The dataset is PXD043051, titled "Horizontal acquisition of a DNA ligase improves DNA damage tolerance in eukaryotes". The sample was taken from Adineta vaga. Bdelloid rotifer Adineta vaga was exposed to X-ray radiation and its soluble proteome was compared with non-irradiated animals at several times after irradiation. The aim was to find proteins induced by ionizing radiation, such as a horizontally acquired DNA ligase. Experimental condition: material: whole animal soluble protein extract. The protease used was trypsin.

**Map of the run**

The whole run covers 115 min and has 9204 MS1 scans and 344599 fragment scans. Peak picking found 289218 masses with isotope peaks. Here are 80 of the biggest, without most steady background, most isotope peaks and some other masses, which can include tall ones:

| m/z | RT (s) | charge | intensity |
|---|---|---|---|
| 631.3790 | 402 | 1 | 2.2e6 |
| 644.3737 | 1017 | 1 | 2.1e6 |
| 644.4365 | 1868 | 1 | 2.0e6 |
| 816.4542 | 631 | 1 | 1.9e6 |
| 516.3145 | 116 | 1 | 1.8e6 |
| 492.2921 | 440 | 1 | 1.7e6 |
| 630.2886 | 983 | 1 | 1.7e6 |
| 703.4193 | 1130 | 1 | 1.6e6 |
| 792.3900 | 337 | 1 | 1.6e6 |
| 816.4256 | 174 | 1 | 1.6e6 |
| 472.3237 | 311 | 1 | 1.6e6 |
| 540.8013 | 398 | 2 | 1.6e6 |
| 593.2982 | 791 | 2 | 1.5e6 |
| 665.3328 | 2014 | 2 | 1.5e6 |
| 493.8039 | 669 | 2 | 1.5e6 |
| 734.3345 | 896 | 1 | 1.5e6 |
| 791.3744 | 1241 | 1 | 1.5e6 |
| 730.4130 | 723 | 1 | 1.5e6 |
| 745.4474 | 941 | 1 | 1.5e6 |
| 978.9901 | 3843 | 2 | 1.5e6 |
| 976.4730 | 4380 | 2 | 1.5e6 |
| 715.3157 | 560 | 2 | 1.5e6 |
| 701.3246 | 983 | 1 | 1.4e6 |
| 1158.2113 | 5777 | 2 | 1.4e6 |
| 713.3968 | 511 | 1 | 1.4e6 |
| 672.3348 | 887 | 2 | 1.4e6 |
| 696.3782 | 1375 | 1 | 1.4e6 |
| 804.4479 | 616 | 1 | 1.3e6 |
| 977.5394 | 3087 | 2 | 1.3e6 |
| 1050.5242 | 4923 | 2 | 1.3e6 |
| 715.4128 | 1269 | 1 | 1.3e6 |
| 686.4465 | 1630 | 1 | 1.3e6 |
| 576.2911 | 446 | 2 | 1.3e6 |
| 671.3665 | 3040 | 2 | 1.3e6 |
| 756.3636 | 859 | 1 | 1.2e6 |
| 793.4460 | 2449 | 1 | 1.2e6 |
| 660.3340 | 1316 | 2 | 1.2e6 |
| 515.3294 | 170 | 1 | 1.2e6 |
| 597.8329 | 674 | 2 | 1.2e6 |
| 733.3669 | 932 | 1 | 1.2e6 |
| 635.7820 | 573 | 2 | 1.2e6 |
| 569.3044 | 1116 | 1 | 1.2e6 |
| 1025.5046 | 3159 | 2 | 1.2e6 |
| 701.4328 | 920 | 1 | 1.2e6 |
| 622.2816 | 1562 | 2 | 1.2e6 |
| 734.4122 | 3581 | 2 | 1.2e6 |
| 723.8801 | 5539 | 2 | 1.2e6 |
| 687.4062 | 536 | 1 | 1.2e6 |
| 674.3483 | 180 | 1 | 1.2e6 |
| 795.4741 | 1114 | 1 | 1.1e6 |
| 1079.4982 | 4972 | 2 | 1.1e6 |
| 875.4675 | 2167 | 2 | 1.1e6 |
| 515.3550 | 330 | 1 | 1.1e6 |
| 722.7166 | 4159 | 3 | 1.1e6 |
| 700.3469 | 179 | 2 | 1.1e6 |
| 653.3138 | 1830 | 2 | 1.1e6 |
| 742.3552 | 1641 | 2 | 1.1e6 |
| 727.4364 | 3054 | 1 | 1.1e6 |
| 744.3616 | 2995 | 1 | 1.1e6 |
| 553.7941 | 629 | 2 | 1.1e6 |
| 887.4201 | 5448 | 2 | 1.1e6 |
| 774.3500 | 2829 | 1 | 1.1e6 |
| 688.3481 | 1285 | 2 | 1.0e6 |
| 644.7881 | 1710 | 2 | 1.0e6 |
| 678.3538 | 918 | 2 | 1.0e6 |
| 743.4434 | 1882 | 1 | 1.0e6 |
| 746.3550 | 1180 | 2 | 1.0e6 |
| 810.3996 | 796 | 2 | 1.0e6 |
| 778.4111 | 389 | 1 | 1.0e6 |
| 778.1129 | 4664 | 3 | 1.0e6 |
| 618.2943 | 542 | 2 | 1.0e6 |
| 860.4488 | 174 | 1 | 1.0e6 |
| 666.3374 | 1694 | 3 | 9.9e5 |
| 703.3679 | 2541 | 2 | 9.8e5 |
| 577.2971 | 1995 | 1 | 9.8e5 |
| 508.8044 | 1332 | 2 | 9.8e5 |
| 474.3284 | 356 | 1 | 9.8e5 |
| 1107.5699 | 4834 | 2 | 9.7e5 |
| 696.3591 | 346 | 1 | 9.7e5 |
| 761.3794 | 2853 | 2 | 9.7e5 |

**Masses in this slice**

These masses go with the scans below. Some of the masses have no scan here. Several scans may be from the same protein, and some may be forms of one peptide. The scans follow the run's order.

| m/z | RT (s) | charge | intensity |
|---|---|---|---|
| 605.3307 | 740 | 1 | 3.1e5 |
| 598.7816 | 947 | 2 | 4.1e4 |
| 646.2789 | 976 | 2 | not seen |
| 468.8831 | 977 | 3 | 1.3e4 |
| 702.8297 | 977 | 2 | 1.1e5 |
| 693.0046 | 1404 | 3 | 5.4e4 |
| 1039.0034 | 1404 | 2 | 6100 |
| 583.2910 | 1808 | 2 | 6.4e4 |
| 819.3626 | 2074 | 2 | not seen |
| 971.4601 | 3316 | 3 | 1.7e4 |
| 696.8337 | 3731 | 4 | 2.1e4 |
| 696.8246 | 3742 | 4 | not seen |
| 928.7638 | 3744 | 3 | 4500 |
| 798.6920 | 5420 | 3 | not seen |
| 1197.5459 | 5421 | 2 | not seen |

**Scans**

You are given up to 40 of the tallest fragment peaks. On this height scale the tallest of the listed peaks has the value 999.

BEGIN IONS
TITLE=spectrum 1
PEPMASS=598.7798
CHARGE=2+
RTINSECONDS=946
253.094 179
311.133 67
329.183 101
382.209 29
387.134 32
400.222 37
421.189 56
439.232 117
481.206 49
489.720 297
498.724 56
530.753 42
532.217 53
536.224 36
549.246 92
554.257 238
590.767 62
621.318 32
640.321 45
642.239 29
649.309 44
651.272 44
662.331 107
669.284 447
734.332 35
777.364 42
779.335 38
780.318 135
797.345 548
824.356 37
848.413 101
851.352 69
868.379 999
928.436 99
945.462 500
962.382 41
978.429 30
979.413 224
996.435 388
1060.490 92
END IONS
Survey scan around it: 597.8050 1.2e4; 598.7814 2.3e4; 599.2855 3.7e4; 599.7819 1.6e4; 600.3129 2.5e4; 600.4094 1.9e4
Fragment matches: 439.232 y3; 554.257 y4; 669.284 y5; 797.345 y6; 868.379 y7; 996.435 y8; 498.724 y8++; 329.183 b3; 400.222 b4; 651.272 y5-H2O; 779.335 y6-H2O; 780.318 y6-NH3; 851.352 y7-NH3; 978.429 y8-H2O; 979.413 y8-NH3; 489.720 y8-H2O++; 382.209 b4-H2O
Call: SLQAQDDTYR
Confidence in the match: near certain
Other possibilities: nothing close
Source protein: Spectrin beta chain (EDS130_LOCUS23648, A0A814U5V8, Adineta ricciae)

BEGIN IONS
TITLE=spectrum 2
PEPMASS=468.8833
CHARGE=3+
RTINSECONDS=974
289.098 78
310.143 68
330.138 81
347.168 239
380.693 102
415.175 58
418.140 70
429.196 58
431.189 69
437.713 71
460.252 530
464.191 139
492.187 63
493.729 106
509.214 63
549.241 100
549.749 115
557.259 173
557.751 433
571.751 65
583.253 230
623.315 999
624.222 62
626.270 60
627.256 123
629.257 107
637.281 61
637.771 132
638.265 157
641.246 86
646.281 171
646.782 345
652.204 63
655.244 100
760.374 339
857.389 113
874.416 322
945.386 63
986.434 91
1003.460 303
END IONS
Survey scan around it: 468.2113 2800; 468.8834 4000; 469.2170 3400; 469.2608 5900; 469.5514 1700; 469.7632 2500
Fragment matches: 347.168 y3; 460.252 y4; 623.315 y5; 760.374 y6; 380.693 y6++; 874.416 y7; 437.713 y7++; 1003.460 y8; 646.281 y10++; 431.189 y10+++; 945.386 b7; 330.138 y3-NH3; 857.389 y7-NH3; 429.196 y7-NH3++; 986.434 y8-NH3; 557.259 y9-H2O++; 557.751 y9-NH3++; 637.281 y10-H2O++; 637.771 y10-NH3++; 627.256 b5-H2O; 464.191 b7-H2O++; 549.241 b9-H2O++; 289.098 internal C(cam)Q; 415.175 internal NHY; 418.140 internal C(cam)QE; 509.214 internal QENH
Call: LC(cam)QENHYLGDR
Confidence in the match: near certain
Other possibilities: nothing close
Source protein: Spectrin beta chain (EDS130_LOCUS23648, A0A814U5V8, Adineta ricciae)

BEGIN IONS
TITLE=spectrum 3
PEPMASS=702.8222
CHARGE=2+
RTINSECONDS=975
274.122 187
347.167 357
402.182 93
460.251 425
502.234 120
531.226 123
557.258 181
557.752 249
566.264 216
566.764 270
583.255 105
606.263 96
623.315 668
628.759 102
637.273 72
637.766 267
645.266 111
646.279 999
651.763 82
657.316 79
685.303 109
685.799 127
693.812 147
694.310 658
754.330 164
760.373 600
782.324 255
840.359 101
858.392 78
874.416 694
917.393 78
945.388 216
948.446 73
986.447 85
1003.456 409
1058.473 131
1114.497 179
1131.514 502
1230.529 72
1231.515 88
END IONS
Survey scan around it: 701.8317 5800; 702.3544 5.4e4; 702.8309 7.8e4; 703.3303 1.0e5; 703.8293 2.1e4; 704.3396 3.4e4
Same neutral mass as scan 2, in a different charge state and at about the same time. Recurring here: that scan's b7, y3, y4, y5, y6, y7, y8 and y10++.
Fragment matches: 347.167 y3; 460.251 y4; 623.315 y5; 760.373 y6; 874.416 y7; 1003.456 y8; 502.234 y8++; 1131.514 y9; 566.264 y9++; 646.279 y10++; 274.122 b2; 402.182 b3; 531.226 b4; 645.266 b5; 782.324 b6; 945.388 b7; 1058.473 b8; 1230.529 b10; 1114.497 y9-NH3; 557.258 y9-H2O++; 557.752 y9-NH3++; 637.273 y10-H2O++; 637.766 y10-NH3++; 754.330 a6; 917.393 a7; 693.812 parent-H2O++; 694.310 parent-NH3++; 566.764 y9++ isotope
Call: LC(cam)QENHYLGDR
Confidence in the match: near certain
Other possibilities: nothing close
Source protein: Spectrin beta chain (EDS130_LOCUS23648, A0A814U5V8, Adineta ricciae)

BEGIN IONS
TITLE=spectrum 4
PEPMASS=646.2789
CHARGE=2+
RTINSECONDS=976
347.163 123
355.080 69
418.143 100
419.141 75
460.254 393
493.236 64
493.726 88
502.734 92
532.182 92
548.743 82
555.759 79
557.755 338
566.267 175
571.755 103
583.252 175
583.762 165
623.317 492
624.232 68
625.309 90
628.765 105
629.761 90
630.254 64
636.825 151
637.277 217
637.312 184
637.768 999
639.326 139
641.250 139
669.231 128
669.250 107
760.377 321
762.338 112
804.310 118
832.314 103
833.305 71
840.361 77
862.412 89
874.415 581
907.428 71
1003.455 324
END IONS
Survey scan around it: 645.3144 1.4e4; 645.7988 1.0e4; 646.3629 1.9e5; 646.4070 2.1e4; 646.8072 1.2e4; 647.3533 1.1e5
Relative to scan 2, this peptide measures about 113.08 Da lighter. The peaks in common include that scan's y3, y4, y5, y6, y7 and y8. Shifted by that mass: scan 2's b7 to 832.314 (b6 here).
Fragment matches: 347.163 y3; 460.254 y4; 623.317 y5; 760.377 y6; 874.415 y7; 1003.455 y8; 566.267 y9++; 418.143 b3; 532.182 b4; 669.250 b5; 832.314 b6; 493.236 y8-H2O++; 493.726 y8-NH3++; 557.755 y9-NH3++; 641.250 a5; 804.310 a6; 637.277 parent-H2O++; 637.768 parent-NH3++
Call: C(cam)QENHYLGDR
Confidence in the match: near certain
Other possibilities: nothing close
Source protein: Spectrin beta chain (EDS130_LOCUS23648, A0A814U5V8, Adineta ricciae)

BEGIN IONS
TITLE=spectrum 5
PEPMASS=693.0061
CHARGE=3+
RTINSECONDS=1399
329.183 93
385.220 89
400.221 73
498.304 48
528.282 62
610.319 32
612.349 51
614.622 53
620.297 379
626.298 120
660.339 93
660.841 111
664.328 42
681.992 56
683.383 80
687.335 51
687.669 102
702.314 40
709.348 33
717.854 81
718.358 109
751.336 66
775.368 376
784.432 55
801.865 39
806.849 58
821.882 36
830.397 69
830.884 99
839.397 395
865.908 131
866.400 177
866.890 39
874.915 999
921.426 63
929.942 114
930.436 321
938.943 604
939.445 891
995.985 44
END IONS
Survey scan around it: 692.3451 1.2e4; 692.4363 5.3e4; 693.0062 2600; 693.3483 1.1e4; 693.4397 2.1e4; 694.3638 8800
Relative to scan 1, the neutral mass is about 880.45 Da heavier. Shared peaks include scan 1's b3 and b4. Moved by the same mass, divided by the ion's charge: that scan's y8++ to 938.943 (y16++ here).
Fragment matches: 385.220 y3; 498.304 y4; 612.349 y5; 683.383 y6; 784.432 y7; 660.339 y11++; 717.854 y12++; 775.368 y13++; 839.397 y14++; 874.915 y15++; 938.943 y16++; 626.298 y16+++; 329.183 b3; 400.221 b4; 528.282 b5; 830.397 y14-H2O++; 830.884 y14-NH3++; 865.908 y15-H2O++; 866.400 y15-NH3++; 929.942 y16-H2O++; 930.436 y16-NH3++; 687.335 parent-NH3+++; 660.841 y11++ isotope; 687.669 parent-NH3+++ isotope; 718.358 y12++ isotope; 939.445 y16++ isotope
Call: SLQAQDDTYRDTANIHTK
Confidence in the match: near certain
Other possibilities: nothing close
Source protein: Spectrin beta chain (EDS130_LOCUS23648, A0A814U5V8, Adineta ricciae)

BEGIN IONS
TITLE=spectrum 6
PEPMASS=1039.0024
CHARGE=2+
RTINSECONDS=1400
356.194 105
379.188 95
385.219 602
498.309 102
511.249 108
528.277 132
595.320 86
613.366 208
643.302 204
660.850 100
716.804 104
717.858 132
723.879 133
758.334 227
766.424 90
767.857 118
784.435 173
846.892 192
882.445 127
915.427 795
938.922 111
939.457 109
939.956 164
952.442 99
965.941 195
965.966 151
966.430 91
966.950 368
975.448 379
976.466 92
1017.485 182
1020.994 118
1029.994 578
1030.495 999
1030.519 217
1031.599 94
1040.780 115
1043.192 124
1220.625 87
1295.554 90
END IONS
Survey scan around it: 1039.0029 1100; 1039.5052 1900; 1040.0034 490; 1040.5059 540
Same neutral mass as scan 5, at another charge and at about the same time. Shared peaks include that scan's b5, y3, y4, y7 and y12++.
Fragment matches: 385.219 y3; 498.309 y4; 784.435 y7; 717.858 y12++; 528.277 b5; 643.302 b6; 758.334 b7; 846.892 b15++; 915.427 b16++; 965.941 b17++; 595.320 y5-NH3; 766.424 y7-H2O; 882.445 y8-NH3; 511.249 b5-NH3; 1029.994 parent-H2O++; 1030.495 parent-NH3++
Call: SLQAQDDTYRDTANIHTK
Confidence in the match: very likely
Other possibilities: nothing close
Source protein: Spectrin beta chain (EDS130_LOCUS23648, A0A814U5V8, Adineta ricciae)

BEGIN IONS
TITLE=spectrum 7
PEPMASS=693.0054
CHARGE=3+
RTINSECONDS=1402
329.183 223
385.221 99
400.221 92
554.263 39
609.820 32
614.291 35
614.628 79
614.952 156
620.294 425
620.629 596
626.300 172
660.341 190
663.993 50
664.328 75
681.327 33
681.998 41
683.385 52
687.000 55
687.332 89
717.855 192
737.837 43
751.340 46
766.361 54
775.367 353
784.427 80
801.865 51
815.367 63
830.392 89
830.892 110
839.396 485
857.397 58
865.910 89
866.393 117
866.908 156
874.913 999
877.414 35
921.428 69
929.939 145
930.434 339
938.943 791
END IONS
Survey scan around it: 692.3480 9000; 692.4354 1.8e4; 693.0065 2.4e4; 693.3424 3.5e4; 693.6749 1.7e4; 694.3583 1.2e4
The same precursor as scan 5 and at about the same time. The peaks in common include that scan's y7, y11++, y12++, y13++, y14++, y15++, y16++ and y16+++.
Fragment matches: 385.221 y3; 683.385 y6; 784.427 y7; 609.820 y10++; 660.341 y11++; 717.855 y12++; 775.367 y13++; 839.396 y14++; 874.913 y15++; 938.943 y16++; 626.300 y16+++; 663.993 y17+++; 329.183 b3; 400.221 b4; 766.361 y13-H2O++; 830.392 y14-H2O++; 865.910 y15-H2O++; 929.939 y16-H2O++; 930.434 y16-NH3++; 687.000 parent-H2O+++; 687.332 parent-NH3+++; 664.328 y17+++ isotope; 830.892 y14-H2O++ isotope
Call: SLQAQDDTYRDTANIHTK
Confidence in the match: near certain
Other possibilities: nothing close
Source protein: Spectrin beta chain (EDS130_LOCUS23648, A0A814U5V8, Adineta ricciae)

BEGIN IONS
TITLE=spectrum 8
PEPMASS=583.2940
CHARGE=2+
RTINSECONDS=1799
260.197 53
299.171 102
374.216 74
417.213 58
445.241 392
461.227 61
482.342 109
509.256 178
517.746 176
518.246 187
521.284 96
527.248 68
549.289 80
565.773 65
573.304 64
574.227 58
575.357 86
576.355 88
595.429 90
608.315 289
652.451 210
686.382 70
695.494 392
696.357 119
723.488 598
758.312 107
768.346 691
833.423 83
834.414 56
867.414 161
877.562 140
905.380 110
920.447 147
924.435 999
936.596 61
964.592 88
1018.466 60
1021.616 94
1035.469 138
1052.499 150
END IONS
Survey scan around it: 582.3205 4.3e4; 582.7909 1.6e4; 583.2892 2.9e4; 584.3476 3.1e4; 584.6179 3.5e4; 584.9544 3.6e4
Fragment matches: 374.216 y3; 521.284 y4; 608.315 y5; 768.346 y6; 867.414 y7; 924.435 y8; 1052.499 y9; 299.171 b3; 1035.469 y9-NH3; 517.746 y9-H2O++; 518.246 y9-H2O++ isotope
Call: IQGVC(cam)SFAQR
Confidence in the match: near certain
Other possibilities: nothing close
Source protein: Spectrin beta chain (EDS130_LOCUS23648, A0A814U5V8, Adineta ricciae)

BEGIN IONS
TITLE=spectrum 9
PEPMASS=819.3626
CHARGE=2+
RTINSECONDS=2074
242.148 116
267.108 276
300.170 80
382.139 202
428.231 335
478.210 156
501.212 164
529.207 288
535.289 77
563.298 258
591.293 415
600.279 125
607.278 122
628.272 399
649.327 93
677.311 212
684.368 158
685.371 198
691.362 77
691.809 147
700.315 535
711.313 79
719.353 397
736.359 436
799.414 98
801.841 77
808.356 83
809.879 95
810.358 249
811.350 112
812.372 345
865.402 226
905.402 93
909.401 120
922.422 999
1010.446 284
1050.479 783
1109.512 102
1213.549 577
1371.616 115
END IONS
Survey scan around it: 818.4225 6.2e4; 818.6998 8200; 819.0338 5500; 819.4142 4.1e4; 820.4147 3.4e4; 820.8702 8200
Fragment matches: 677.311 y6; 808.356 y7; 909.401 y8; 1010.446 y9; 1109.512 y10; 1371.616 y12; 267.108 b2; 382.139 b3; 529.207 b4; 628.272 b5; 711.313 b6-H2O; 812.372 b7-H2O; 501.212 a4; 600.279 a5; 810.358 parent-H2O++
Call: HEDFVTTMTANEDK
Confidence in the match: near certain
Other possibilities: nothing close
Source protein: Spectrin beta chain (EDS130_LOCUS23648, A0A814U5V8, Adineta ricciae)

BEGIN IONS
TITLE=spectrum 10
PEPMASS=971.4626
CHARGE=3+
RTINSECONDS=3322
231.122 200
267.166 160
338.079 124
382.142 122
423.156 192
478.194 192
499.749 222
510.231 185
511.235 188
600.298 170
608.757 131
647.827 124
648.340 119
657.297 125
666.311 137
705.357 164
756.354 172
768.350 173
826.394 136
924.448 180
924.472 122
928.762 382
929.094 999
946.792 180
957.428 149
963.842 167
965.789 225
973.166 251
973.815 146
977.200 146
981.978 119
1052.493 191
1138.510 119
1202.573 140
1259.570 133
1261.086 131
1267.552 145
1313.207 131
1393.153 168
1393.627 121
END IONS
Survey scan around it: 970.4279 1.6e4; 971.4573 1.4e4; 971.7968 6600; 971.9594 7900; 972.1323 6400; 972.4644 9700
Against scan 8, the neutral mass is about 1746.79 Da heavier. Recurring here: that scan's y6, y8 and y9.
Fragment matches: 768.350 y6; 924.448 y8; 1052.493 y9; 826.394 y14++; 1259.570 y22++; 928.762 y24+++; 510.231 b4; 657.297 b5; 756.354 b6; 1261.086 b22-H2O++; 965.789 parent-NH3+++; 929.094 y24+++ isotope
Call: KHEDFVTTMTANEDKIQGVC(cam)SFAQR
Confidence in the match: very likely
Other possibilities: nothing close
Source protein: Spectrin beta chain (EDS130_LOCUS23648, A0A814U5V8, Adineta ricciae)

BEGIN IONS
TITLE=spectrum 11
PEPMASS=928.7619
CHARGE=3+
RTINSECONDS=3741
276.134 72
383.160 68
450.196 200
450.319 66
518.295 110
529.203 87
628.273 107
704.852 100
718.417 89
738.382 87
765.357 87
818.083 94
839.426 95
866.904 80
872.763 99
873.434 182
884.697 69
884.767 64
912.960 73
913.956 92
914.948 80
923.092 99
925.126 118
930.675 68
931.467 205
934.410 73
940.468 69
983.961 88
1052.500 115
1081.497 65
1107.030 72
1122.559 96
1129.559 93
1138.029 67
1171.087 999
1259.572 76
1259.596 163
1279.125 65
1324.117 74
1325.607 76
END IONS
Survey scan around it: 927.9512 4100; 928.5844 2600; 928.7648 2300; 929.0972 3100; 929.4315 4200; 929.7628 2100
Compared with scan 10, the neutral mass is about 128.10 Da lighter. Shared peaks include that scan's y9 and y22++. Shifted by that mass: that scan's b5 to 529.203 (b4 here).
Fragment matches: 1052.500 y9; 704.852 y12++; 1259.596 y22++; 1324.117 y23++; 529.203 b4; 628.273 b5; 866.904 b15++; 923.092 parent-NH3+++
Call: HEDFVTTMTANEDKIQGVC(cam)SFAQR
Confidence in the match: very likely
Other possibilities: nothing close
Source protein: Spectrin beta chain (EDS130_LOCUS23648, A0A814U5V8, Adineta ricciae)

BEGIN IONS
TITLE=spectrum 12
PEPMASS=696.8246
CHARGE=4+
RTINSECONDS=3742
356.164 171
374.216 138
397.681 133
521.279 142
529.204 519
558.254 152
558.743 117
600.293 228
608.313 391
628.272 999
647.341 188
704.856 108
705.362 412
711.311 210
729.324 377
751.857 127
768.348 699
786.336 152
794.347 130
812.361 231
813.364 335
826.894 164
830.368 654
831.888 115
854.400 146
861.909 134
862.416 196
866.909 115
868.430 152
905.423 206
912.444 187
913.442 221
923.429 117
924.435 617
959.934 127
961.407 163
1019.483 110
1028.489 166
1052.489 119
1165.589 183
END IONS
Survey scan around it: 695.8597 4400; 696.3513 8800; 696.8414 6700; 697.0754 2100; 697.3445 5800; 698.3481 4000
The same neutral mass as scan 11, at another charge and at about the same time. Shared peaks include scan 11's b4, b5, b15++, y9 and y12++.
Fragment matches: 374.216 y3; 521.279 y4; 608.313 y5; 768.348 y6; 924.435 y8; 1052.489 y9; 1165.589 y10; 647.341 y11++; 704.856 y12++; 861.909 y15++; 912.444 y16++; 1028.489 y18++; 529.204 b4; 628.272 b5; 729.324 b6; 830.368 b7; 961.407 b8; 866.909 b15++; 1019.483 y18-H2O++; 711.311 b6-H2O; 356.164 b6-H2O++; 812.361 b7-H2O; 558.254 b10-H2O++; 862.416 y15++ isotope
Call: HEDFVTTMTANEDKIQGVC(cam)SFAQR
Confidence in the match: near certain
Other possibilities: nothing close
Source protein: Spectrin beta chain (EDS130_LOCUS23648, A0A814U5V8, Adineta ricciae)

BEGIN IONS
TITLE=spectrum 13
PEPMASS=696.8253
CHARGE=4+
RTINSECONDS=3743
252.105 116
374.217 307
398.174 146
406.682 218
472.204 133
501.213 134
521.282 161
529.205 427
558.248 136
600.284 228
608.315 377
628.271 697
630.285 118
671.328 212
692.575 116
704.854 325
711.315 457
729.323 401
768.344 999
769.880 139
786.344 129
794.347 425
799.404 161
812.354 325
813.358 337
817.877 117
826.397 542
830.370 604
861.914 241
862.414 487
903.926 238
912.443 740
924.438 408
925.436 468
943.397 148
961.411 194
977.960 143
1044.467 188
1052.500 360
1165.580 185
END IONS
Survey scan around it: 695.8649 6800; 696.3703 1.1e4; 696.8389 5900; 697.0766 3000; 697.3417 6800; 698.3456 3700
Same precursor as scan 12 and at about the same time. The peaks in common include scan 12's y5, y6, y8, y9, y10, y12++, y15++ and y16++.
Fragment matches: 374.217 y3; 521.282 y4; 608.315 y5; 768.344 y6; 924.438 y8; 1052.500 y9; 1165.580 y10; 704.854 y12++; 826.397 y14++; 861.914 y15++; 912.443 y16++; 977.960 y17++; 529.205 b4; 628.271 b5; 729.323 b6; 830.370 b7; 961.411 b8; 817.877 y14-NH3++; 903.926 y16-NH3++; 711.315 b6-H2O; 812.354 b7-H2O; 406.682 b7-H2O++; 943.397 b8-H2O; 472.204 b8-H2O++; 558.248 b10-H2O++; 501.213 a4; 692.575 parent-NH3++++; 813.358 b7-H2O isotope; 862.414 y15++ isotope; 925.436 y8 isotope
Call: HEDFVTTMTANEDKIQGVC(cam)SFAQR
Confidence in the match: near certain
Other possibilities: nothing close
Source protein: Spectrin beta chain (EDS130_LOCUS23648, A0A814U5V8, Adineta ricciae)

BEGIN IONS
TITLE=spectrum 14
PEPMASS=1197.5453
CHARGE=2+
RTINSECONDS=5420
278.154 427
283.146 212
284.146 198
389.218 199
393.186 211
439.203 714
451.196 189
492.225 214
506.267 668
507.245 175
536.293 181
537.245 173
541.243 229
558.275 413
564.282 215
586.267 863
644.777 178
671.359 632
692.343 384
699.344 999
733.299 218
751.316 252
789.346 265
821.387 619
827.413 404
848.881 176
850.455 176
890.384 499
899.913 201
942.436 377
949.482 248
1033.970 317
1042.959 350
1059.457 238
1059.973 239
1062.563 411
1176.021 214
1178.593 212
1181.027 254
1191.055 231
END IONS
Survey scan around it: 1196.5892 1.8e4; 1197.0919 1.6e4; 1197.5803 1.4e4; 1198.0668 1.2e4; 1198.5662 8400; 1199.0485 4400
Fragment matches: 278.154 y2; 393.186 y3; 506.267 y4; 692.343 y5; 821.387 y6; 949.482 y7; 1062.563 y8; 439.203 b3; 586.267 b4; 699.344 b5; 827.413 b6; 942.436 b7; 1033.970 y16-NH3++; 283.146 a2; 558.275 a4; 671.359 a5; 389.218 internal QFI
Call: YFQFIQDC(cam)DDLKEWLDMK
Confidence in the match: near certain
Other possibilities: nothing close
Source protein: Spectrin beta chain (EDS130_LOCUS23648, A0A814U5V8, Adineta ricciae)

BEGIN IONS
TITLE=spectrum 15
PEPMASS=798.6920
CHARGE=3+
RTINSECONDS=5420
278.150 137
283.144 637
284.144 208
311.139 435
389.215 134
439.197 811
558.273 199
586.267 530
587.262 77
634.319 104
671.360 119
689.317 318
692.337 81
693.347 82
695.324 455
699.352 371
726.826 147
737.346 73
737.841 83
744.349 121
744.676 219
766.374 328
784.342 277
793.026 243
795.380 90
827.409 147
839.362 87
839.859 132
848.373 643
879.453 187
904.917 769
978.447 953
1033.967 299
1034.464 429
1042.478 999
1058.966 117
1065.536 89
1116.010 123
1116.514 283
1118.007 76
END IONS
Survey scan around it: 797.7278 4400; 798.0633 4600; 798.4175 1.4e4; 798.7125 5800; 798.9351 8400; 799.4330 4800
The same neutral mass as scan 14, in a different charge state and at about the same time. Recurring here: that scan's b3, b4, b5, b6, y2 and y5.
Fragment matches: 278.150 y2; 692.337 y5; 726.826 y11++; 784.342 y12++; 848.373 y13++; 904.917 y14++; 978.447 y15++; 1042.478 y16++; 695.324 y16+++; 1116.010 y17++; 311.139 b2; 439.197 b3; 586.267 b4; 699.352 b5; 827.409 b6; 1058.966 b16++; 839.362 y13-H2O++; 839.859 y13-NH3++; 1033.967 y16-NH3++; 283.144 a2; 558.273 a4; 793.026 parent-NH3+++; 1034.464 y16-NH3++ isotope; 1116.514 y17++ isotope
Call: YFQFIQDC(cam)DDLKEWLDMK
Confidence in the match: likely
Other possibilities: YFQFIQDC(cam)EDLKEWVDMK (long shot)
More than one peptide fits the precursor and some of the fragments.
Source protein: Spectrin beta chain (EDS130_LOCUS23648, A0A814U5V8, Adineta ricciae), if the peptide is right

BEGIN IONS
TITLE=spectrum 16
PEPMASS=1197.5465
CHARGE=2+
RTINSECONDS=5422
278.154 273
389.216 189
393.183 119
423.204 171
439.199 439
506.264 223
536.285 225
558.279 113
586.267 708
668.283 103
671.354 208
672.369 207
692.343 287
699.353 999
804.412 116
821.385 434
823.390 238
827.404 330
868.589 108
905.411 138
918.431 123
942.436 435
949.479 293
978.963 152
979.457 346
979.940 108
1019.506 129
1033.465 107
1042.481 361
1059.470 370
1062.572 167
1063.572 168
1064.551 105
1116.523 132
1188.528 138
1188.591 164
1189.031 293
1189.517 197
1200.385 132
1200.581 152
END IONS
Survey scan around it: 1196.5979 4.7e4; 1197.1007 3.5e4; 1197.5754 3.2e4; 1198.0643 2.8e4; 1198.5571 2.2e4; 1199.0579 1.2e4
The same precursor as scan 14 and at about the same time. Recurring here: scan 14's b7, y2, y3, y4, y5, y6, y7 and y8.
Fragment matches: 278.154 y2; 393.183 y3; 506.264 y4; 692.343 y5; 821.385 y6; 949.479 y7; 1062.572 y8; 1042.481 y16++; 439.199 b3; 586.267 b4; 699.353 b5; 827.404 b6; 942.436 b7; 1033.465 y16-H2O++; 671.354 a5; 1188.528 parent-H2O++; 1189.031 parent-NH3++; 389.216 internal QFI; 423.204 internal FQF; 536.285 internal FQFI; 1063.572 y8 isotope
Call: YFQFIQDC(cam)DDLKEWLDMK
Confidence in the match: near certain
Other possibilities: nothing close
Source protein: Spectrin beta chain (EDS130_LOCUS23648, A0A814U5V8, Adineta ricciae)

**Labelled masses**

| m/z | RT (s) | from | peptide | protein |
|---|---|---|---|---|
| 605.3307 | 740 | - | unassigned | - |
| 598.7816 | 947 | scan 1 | SLQAQDDTYR | Spectrin beta chain (A0A814U5V8) |
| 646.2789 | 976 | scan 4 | C(cam)QENHYLGDR | Spectrin beta chain (A0A814U5V8) |
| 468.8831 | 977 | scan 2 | LC(cam)QENHYLGDR | Spectrin beta chain (A0A814U5V8) |
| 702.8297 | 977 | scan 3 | LC(cam)QENHYLGDR | Spectrin beta chain (A0A814U5V8) |
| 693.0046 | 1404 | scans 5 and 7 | SLQAQDDTYRDTANIHTK | Spectrin beta chain (A0A814U5V8) |
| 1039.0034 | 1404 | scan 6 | SLQAQDDTYRDTANIHTK | Spectrin beta chain (A0A814U5V8) |
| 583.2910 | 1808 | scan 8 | IQGVC(cam)SFAQR | Spectrin beta chain (A0A814U5V8) |
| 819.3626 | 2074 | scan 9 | HEDFVTTMTANEDK | Spectrin beta chain (A0A814U5V8) |
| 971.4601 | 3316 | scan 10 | KHEDFVTTMTANEDKIQGVC(cam)SFAQR | Spectrin beta chain (A0A814U5V8) |
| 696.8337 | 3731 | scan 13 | HEDFVTTMTANEDKIQGVC(cam)SFAQR | Spectrin beta chain (A0A814U5V8) |
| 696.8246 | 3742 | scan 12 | HEDFVTTMTANEDKIQGVC(cam)SFAQR | Spectrin beta chain (A0A814U5V8) |
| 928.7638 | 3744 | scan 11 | HEDFVTTMTANEDKIQGVC(cam)SFAQR | Spectrin beta chain (A0A814U5V8) |
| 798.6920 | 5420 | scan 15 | YFQFIQDC(cam)DDLKEWLDMK (uncertain) | Spectrin beta chain (A0A814U5V8), if the peptide is right |
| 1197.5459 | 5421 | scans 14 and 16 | YFQFIQDC(cam)DDLKEWLDMK | Spectrin beta chain (A0A814U5V8) |

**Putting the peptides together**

- Scans 1, 2, 3, 4, 5, 6, 7, 8, 9, 10, 11, 12, 13, 14 and 16: 9 peptides of Spectrin beta chain (EDS130_LOCUS23648, A0A814U5V8, Adineta ricciae). These scans cover residues 1246-1281 and 1313-1348 of its 2428 residues. Scan 15 may belong here too.